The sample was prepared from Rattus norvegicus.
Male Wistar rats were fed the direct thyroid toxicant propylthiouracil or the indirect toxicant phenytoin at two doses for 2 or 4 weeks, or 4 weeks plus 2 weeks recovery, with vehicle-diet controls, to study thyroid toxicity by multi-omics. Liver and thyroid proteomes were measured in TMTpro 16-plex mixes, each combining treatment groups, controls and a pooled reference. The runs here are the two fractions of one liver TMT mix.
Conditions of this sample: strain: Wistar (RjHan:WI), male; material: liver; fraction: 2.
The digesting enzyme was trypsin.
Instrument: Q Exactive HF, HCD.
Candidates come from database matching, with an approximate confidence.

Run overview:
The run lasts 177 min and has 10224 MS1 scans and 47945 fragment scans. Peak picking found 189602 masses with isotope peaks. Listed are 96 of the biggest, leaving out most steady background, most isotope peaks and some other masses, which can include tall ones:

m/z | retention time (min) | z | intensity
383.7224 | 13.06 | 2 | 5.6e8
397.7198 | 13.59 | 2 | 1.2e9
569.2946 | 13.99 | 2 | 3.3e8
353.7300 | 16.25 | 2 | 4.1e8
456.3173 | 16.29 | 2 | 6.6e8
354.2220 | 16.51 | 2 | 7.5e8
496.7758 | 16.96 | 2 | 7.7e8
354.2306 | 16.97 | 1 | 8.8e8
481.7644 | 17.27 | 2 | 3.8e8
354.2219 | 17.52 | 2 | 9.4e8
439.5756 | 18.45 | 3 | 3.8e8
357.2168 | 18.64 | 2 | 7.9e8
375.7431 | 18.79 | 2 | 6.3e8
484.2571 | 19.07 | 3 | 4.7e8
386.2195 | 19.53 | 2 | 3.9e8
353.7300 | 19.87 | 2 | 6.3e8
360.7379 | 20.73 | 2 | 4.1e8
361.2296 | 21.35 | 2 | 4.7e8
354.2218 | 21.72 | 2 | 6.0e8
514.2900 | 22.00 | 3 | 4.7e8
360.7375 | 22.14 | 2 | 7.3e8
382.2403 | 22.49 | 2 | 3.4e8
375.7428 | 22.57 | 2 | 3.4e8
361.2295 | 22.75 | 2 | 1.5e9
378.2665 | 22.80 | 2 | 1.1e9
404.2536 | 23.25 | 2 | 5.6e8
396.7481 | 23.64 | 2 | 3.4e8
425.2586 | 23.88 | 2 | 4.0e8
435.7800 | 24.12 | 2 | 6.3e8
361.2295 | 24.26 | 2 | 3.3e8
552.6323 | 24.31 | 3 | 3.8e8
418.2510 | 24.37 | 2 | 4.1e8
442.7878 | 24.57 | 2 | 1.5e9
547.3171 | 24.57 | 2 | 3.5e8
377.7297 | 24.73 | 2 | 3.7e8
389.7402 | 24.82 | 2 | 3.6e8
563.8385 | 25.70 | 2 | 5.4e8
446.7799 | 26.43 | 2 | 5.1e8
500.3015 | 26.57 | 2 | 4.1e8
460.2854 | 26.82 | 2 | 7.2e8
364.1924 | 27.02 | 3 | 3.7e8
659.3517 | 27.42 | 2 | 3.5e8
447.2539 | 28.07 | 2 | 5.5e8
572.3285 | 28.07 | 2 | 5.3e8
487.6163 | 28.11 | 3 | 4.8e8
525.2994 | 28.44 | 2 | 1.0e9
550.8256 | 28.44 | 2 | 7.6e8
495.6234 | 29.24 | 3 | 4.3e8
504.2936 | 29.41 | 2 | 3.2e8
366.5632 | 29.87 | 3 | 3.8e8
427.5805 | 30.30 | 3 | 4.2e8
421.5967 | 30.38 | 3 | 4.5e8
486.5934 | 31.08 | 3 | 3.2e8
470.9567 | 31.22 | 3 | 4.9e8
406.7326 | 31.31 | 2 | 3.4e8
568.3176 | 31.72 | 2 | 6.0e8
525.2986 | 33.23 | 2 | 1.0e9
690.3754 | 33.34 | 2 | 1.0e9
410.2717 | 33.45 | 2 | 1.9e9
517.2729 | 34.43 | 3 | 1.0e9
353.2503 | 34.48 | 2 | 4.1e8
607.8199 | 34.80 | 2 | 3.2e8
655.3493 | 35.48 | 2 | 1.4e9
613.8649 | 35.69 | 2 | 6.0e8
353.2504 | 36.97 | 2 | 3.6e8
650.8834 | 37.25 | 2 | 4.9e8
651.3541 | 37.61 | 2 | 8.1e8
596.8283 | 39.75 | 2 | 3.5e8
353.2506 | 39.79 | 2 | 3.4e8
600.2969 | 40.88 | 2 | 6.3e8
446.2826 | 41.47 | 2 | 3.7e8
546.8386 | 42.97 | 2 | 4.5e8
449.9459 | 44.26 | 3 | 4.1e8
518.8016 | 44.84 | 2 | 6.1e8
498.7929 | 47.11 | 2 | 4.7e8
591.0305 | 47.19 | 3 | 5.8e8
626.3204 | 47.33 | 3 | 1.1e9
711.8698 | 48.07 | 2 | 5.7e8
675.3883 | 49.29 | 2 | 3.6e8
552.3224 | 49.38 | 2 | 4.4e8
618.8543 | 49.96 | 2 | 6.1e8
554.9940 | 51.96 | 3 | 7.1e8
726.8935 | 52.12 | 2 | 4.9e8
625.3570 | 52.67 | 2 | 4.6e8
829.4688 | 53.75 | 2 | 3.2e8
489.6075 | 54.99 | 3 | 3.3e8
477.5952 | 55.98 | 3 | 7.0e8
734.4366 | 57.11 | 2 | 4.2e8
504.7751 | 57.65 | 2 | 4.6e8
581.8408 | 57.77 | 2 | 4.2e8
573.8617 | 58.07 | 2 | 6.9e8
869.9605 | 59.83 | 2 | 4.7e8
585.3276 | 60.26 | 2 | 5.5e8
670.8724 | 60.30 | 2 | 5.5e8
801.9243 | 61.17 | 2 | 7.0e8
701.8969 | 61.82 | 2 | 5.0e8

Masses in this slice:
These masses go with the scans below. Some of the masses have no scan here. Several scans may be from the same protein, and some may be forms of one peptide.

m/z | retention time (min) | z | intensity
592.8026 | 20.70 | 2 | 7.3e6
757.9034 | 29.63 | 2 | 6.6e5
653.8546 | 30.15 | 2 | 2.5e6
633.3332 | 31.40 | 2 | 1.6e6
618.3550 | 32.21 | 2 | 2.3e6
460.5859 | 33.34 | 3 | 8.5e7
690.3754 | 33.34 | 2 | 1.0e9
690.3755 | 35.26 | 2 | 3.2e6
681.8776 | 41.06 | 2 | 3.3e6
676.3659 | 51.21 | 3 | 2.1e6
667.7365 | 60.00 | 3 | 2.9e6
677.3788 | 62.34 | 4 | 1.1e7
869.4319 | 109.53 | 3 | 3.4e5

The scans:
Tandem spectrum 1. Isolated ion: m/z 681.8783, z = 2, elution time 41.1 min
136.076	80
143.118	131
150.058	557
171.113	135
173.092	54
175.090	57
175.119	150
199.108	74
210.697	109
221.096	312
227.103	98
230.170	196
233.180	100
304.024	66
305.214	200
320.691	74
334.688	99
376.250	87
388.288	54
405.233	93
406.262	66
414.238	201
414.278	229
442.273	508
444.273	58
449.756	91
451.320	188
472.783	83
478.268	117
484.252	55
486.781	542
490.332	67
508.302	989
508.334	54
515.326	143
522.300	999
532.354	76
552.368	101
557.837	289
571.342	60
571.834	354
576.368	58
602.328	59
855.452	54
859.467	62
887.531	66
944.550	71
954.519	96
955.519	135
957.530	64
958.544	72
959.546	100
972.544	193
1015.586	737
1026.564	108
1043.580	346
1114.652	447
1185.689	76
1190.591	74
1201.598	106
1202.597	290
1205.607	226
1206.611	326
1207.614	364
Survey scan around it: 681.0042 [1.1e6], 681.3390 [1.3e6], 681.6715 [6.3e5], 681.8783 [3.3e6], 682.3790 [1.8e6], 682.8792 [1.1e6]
Peak identities: no assignments
Putative IDs: not identified

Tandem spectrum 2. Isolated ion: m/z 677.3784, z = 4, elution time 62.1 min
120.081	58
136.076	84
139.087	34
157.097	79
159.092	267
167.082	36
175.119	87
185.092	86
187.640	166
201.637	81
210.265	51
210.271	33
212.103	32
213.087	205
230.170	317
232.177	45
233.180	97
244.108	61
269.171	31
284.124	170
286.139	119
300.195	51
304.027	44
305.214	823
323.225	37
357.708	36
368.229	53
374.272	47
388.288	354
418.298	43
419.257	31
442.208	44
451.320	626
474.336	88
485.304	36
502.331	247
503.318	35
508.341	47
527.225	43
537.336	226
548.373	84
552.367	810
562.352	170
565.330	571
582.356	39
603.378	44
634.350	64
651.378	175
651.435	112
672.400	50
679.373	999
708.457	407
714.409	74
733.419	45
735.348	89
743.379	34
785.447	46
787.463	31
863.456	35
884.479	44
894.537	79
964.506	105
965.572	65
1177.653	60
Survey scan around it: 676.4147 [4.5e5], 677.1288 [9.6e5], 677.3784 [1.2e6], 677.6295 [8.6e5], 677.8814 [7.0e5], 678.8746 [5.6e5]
Peak identities:
451.320 → y1 +K(tmtpro)
552.367 → y2 +T
651.435 → y3 +V
708.457 → y4 +G
894.537 → y5 +W
965.572 → y6 +A
1177.653 → y8 +PD
565.330 → b2 +(tmtpro)-PY
679.373 → b3 +N
863.456 → b5 +PS
374.272 → a1
537.336 → a2
651.378 → a3
157.097 → GV internal
167.082 → PS-H2O internal
185.092 → PS internal
212.103 → NP internal
213.087 → PD internal
244.108 → WG internal
284.124 → PDA internal
527.225 → PDAWG internal
136.076 → imm. Y
159.092 → imm. W
305.214 → intact tag
Putative IDs:
#1 (tmtpro)-PYNPSM(ox)SK(tmtpro)PDAWGVTK(tmtpro)	0.90

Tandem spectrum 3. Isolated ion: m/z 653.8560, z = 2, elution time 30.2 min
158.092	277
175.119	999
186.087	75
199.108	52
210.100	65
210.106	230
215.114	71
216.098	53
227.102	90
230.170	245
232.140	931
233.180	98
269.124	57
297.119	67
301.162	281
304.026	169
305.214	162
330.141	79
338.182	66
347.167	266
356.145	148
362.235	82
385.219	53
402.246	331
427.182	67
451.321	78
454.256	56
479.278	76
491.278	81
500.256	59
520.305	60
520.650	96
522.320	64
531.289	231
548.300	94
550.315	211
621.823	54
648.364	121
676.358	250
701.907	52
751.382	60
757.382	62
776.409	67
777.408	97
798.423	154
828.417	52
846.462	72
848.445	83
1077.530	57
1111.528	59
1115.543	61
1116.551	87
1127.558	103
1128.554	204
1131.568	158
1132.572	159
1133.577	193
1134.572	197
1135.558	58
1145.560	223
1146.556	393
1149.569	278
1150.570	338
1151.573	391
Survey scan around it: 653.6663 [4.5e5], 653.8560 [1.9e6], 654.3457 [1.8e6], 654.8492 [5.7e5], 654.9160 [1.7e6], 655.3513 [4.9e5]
Peak identities:
175.119 → y1 +R
232.140 → y2 +G
520.305 → b2 +(tmtpro)-NT
648.364 → b3 +Q
777.408 → b4 +E
848.445 → b5 +A
158.092 → y1-NH3
215.114 → y2-NH3
305.214 → intact tag
Putative IDs:
#1 (tmtpro)-NTQEAINGR	0.80

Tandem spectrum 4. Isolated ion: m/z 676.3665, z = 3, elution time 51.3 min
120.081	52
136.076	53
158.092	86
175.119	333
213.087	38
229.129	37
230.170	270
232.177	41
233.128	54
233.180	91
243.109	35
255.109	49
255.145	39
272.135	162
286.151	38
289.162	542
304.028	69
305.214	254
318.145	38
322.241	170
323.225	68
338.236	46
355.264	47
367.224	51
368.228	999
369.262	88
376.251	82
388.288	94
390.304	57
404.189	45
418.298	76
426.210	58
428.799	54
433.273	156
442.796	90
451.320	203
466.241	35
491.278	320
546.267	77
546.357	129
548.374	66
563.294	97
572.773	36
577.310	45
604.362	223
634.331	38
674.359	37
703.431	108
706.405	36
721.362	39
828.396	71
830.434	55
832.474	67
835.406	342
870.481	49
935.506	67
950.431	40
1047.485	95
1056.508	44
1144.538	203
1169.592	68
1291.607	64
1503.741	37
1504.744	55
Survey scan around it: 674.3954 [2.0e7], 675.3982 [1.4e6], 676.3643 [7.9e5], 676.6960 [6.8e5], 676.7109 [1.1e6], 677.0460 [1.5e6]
Peak identities: no assignments
Putative IDs: not identified

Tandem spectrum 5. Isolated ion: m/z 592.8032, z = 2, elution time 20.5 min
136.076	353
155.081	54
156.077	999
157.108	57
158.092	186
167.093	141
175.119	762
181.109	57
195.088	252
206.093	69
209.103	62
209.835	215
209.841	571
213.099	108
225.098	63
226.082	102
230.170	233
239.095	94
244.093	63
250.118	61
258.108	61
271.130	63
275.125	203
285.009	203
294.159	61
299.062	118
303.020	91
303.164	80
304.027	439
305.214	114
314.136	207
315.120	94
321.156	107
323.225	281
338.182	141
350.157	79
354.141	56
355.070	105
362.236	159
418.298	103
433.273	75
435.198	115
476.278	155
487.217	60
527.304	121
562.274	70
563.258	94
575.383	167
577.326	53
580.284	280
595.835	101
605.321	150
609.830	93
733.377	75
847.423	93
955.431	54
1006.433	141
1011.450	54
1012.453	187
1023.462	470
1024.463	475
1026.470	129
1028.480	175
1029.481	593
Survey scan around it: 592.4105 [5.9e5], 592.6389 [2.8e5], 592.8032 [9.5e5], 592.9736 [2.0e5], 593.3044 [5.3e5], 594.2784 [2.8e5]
Peak identities:
175.119 → y1 +R
338.182 → y2 +Y
580.284 → y4 +QN
362.236 → b1 +(tmtpro)-G
476.278 → b2 +N
605.321 → b3 +E
733.377 → b4 +Q
847.423 → b5 +N
157.108 → y1-H2O
158.092 → y1-NH3
321.156 → y2-NH3
435.198 → y3-NH3
562.274 → y4-H2O
563.258 → y4-NH3
577.326 → a3
136.076 → imm. Y
305.214 → intact tag
Putative IDs:
#1 (tmtpro)-GNEQNYR	0.99

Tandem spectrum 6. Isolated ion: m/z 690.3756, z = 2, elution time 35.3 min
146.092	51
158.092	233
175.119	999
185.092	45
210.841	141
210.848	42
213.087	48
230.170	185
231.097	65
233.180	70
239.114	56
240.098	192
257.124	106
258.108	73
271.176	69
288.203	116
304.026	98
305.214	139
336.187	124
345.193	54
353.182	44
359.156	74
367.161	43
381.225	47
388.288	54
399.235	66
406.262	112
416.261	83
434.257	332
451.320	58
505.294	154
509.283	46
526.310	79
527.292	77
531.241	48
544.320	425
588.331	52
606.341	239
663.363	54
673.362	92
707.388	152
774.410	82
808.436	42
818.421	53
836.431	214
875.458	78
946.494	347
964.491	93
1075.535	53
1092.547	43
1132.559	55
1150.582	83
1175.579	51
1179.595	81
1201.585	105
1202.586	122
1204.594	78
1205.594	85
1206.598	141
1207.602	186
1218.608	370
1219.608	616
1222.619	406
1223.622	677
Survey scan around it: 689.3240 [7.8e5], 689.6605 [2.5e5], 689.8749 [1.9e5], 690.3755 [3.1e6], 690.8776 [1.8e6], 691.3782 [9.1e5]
Peak identities:
175.119 → y1 +R
288.203 → y2 +L
416.261 → y3 +Q
544.320 → y4 +Q
673.362 → y5 +E
774.410 → y6 +T
875.458 → y7 +T
946.494 → y8 +A
434.257 → b1 +(tmtpro)-E
505.294 → b2 +A
606.341 → b3 +T
707.388 → b4 +T
836.431 → b5 +E
964.491 → b6 +Q
1092.547 → b7 +Q
158.092 → y1-NH3
271.176 → y2-NH3
399.235 → y3-NH3
526.310 → y4-H2O
527.292 → y4-NH3
588.331 → b3-H2O
818.421 → b5-H2O
406.262 → a1
808.436 → a5
213.087 → TE-H2O internal
231.097 → TE internal
240.098 → EQ-H2O internal
257.124 → QQ internal
258.108 → EQ internal
359.156 → TEQ internal
305.214 → intact tag
Putative IDs:
#1 (tmtpro)-EATTEQQLR	0.99

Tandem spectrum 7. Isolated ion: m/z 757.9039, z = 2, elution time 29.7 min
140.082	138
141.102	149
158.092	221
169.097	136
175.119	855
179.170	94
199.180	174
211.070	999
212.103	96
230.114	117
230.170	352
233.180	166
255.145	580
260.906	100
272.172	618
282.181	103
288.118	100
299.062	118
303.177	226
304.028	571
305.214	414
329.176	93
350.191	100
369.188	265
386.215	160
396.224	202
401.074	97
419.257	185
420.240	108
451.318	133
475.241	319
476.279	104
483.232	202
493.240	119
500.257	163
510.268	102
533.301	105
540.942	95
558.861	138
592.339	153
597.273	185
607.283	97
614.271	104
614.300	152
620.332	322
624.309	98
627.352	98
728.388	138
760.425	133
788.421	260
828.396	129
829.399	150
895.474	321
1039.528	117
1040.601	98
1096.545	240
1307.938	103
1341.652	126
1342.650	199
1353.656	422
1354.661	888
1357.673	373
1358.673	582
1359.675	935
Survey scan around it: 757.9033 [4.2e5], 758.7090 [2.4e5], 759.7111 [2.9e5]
Peak identities:
175.119 → y1 +R
272.172 → y2 +P
386.215 → y3 +N
500.257 → y4 +N
614.300 → y5 +N
895.474 → y8 +PAL
1039.528 → y10 +GS
1096.545 → y11 +G
419.257 → b1 +(tmtpro)-N
476.279 → b2 +G
533.301 → b3 +G
620.332 → b4 +S
788.421 → b6 +PA
158.092 → y1-NH3
255.145 → y2-NH3
369.188 → y3-NH3
483.232 → y4-NH3
597.273 → y5-NH3
592.339 → a4
760.425 → a6
282.181 → PAL internal
396.224 → PALN internal
510.268 → PALNN internal
624.309 → PALNNN internal
305.214 → intact tag
Putative IDs:
#1 (tmtpro)-NGGSPALNNNPR	0.99

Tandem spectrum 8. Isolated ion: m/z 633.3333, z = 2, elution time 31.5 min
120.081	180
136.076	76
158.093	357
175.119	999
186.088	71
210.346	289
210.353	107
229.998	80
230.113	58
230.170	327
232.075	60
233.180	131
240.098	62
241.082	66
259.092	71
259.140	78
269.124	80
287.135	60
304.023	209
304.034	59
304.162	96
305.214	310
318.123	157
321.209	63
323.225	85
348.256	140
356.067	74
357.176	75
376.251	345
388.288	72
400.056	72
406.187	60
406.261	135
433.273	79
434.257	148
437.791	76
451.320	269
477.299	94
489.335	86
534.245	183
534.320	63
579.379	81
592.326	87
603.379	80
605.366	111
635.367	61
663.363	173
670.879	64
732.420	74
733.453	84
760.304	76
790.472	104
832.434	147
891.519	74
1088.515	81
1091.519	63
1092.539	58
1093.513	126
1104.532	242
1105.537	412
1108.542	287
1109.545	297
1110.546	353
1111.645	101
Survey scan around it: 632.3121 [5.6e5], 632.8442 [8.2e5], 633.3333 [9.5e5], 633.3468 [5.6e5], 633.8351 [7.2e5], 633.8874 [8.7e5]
Peak identities:
175.119 → y1 +R
406.187 → y3 +AC(cam)
534.245 → y4 +Q
376.251 → b1 +(tmtpro)-A
489.335 → b2 +L
603.379 → b3 +N
732.420 → b4 +E
158.093 → y1-NH3
318.123 → y2-NH3
760.304 → y6-NH3
348.256 → a1
357.176 → LNE internal
305.214 → intact tag
Putative IDs:
#1 (tmtpro)-ALNEQAC(cam)R	0.99
Looks chimeric with: (tmtpro)-ATGPGQK(tmtpro) (2+, m/z 633.89): y1 451.320, b2 477.299, b3 534.320, y2 579.379, y4 733.453, y5 790.472, y6 891.519

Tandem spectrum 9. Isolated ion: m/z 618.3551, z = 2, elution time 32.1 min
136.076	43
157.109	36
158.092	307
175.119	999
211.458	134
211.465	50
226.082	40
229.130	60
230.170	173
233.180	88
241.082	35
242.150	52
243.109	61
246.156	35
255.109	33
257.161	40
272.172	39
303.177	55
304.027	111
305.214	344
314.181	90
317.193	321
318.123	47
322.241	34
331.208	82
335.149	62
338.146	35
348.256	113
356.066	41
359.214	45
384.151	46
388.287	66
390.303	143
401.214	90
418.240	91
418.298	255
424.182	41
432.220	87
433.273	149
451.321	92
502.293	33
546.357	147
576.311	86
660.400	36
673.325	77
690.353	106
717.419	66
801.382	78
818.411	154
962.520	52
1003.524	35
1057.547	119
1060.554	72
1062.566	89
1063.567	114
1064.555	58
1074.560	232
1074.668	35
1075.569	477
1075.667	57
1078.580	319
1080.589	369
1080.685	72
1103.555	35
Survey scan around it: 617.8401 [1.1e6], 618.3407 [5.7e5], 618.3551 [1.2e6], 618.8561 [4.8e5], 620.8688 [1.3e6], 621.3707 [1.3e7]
Peak identities:
175.119 → y1 +R
331.208 → y3 +GV
418.240 → y4 +S
576.311 → y6 +GT
690.353 → y7 +N
818.411 → y8 +Q
418.298 → b1 +(tmtpro)-I
546.357 → b2 +Q
660.400 → b3 +N
717.419 → b4 +G
962.520 → b7 +TSG
157.109 → y1-H2O
158.092 → y1-NH3
257.161 → y2-NH3
314.181 → y3-NH3
401.214 → y4-NH3
673.325 → y7-NH3
801.382 → y8-NH3
390.303 → a1
305.214 → intact tag
Putative IDs:
#1 (tmtpro)-IQNGTSGVR	0.99

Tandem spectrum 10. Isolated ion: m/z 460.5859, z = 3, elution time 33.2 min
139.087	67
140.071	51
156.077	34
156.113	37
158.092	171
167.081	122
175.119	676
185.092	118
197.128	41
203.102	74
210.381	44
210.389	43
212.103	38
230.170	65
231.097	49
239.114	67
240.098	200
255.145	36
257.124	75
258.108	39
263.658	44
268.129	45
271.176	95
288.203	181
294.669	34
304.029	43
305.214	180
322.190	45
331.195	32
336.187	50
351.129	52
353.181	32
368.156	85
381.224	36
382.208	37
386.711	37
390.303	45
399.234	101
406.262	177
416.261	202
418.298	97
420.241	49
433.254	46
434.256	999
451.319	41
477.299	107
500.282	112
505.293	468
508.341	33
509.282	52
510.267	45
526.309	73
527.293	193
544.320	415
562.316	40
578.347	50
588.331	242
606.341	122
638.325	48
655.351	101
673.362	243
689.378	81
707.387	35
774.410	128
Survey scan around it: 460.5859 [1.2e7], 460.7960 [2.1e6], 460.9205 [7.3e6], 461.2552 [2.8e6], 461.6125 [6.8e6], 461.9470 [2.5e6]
Same neutral mass as scan 6, at another charge, but 2 min earlier. The peaks in common include scan 6's b3, b4, y1, y2, y3, y4, y5 and y6.
Peak identities:
175.119 → y1 +R
288.203 → y2 +L
416.261 → y3 +Q
544.320 → y4 +Q
673.362 → y5 +E
774.410 → y6 +T
434.256 → b1 +(tmtpro)-E
505.293 → b2 +A
606.341 → b3 +T
707.387 → b4 +T
158.092 → y1-NH3
271.176 → y2-NH3
399.234 → y3-NH3
526.309 → y4-H2O
527.293 → y4-NH3
655.351 → y5-H2O
588.331 → b3-H2O
689.378 → b4-H2O
406.262 → a1
477.299 → a2
578.347 → a3
185.092 → TT-H2O internal
203.102 → TT internal
231.097 → TE internal
240.098 → EQ-H2O internal
257.124 → QQ internal
258.108 → EQ internal
305.214 → intact tag
Putative IDs:
#1 (tmtpro)-EATTEQQLR	0.99

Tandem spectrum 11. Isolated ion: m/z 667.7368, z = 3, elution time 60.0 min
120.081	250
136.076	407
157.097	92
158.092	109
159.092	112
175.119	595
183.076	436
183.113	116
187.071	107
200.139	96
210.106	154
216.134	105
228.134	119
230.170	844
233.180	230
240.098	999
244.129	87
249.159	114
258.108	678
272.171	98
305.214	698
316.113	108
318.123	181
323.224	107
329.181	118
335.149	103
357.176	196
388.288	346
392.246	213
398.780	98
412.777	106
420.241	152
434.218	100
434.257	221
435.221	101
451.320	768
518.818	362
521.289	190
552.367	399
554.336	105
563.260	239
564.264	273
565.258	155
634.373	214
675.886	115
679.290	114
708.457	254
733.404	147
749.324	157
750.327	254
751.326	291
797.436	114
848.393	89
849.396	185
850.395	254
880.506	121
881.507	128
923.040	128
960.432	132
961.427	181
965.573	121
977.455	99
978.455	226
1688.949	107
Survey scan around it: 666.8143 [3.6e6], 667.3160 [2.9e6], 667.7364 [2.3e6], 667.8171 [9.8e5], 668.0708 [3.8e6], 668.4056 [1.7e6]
Compared with scan 2, the neutral mass is about 705.30 Da lighter. Recurring here: that scan's y1, y2, y4 and y6.
Peak identities:
451.320 → y1 +K(tmtpro)
552.367 → y2 +T
708.457 → y4 +GV
965.573 → y6 +AW
392.246 → b1 +(tmtpro)-S
412.777 → b2 2+ +K(tmtpro)
518.818 → b4 2+ +PD
554.336 → b5 2+ +A
675.886 → b7 2+ +WG
159.092 → imm. W
305.214 → intact tag
Putative IDs:
#1 (tmtpro)-SK(tmtpro)PDAWGVTK(tmtpro)	0.99

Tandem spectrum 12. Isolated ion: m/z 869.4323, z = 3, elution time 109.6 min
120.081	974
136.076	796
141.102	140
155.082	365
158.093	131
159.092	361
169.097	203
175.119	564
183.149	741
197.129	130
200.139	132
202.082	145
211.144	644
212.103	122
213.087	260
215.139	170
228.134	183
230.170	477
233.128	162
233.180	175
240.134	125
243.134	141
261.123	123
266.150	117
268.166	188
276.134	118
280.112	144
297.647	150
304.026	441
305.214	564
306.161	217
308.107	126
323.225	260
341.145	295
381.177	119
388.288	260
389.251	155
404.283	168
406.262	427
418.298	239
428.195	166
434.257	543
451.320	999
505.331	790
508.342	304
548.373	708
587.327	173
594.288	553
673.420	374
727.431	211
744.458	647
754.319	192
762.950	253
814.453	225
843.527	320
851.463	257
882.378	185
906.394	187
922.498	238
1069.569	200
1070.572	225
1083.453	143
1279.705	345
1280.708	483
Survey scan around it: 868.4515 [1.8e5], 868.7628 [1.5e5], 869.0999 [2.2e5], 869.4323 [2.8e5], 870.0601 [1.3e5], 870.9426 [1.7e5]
Peak identities:
175.119 → y1 +R
389.251 → y3 +TL
851.463 → y7
922.498 → y8 +A
1069.569 → y9 +F
1279.705 → y11 +PL
434.257 → b1 +(tmtpro)-E
594.288 → b2 +C(cam)
754.319 → b3 +C(cam)
882.378 → b4 +Q
1083.453 → b6 +SN
158.093 → y1-NH3
406.262 → a1
276.134 → FAG internal
120.081 → imm. F
136.076 → imm. Y
305.214 → intact tag
1070.572 → y9 iso1
1280.708 → y11 iso1
Putative IDs:
#1 (tmtpro)-EC(cam)C(cam)QSNLEPLFAGYIETLR picked at isotope +2	0.99

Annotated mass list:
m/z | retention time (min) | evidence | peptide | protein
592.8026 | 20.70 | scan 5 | (tmtpro)-GNEQNYR | RT1.A1(f)
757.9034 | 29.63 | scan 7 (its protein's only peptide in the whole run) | (tmtpro)-NGGSPALNNNPR | Plpp3 (rests on one peptide)
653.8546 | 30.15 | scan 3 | (tmtpro)-NTQEAINGR (uncertain) | Itih4, if the peptide is right
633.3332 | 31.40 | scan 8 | (tmtpro)-ALNEQAC(cam)R | C2cd2l
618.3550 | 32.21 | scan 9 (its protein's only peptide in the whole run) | (tmtpro)-IQNGTSGVR | Hnrnph2 (rests on one peptide)
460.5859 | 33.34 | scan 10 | (tmtpro)-EATTEQQLR | Bhmt
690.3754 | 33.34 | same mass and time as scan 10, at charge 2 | (tmtpro)-EATTEQQLR | Bhmt
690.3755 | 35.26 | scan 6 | (tmtpro)-EATTEQQLR | Bhmt
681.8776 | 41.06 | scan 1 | unknown | -
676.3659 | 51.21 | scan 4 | unknown | -
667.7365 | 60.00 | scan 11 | (tmtpro)-SK(tmtpro)PDAWGVTK(tmtpro) | Bhmt
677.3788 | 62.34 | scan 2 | (tmtpro)-PYNPSM(ox)SK(tmtpro)PDAWGVTK(tmtpro) | Bhmt
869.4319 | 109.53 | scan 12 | (tmtpro)-EC(cam)C(cam)QSNLEPLFAGYIETLR picked at isotope +2 | -

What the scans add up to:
- Scans 2, 6, 10 and 11: 3 peptides of Betaine--homocysteine S-methyltransferase 1 (Bhmt, O09171). These scans cover residues 362-377 and 387-395 of its 407 residues.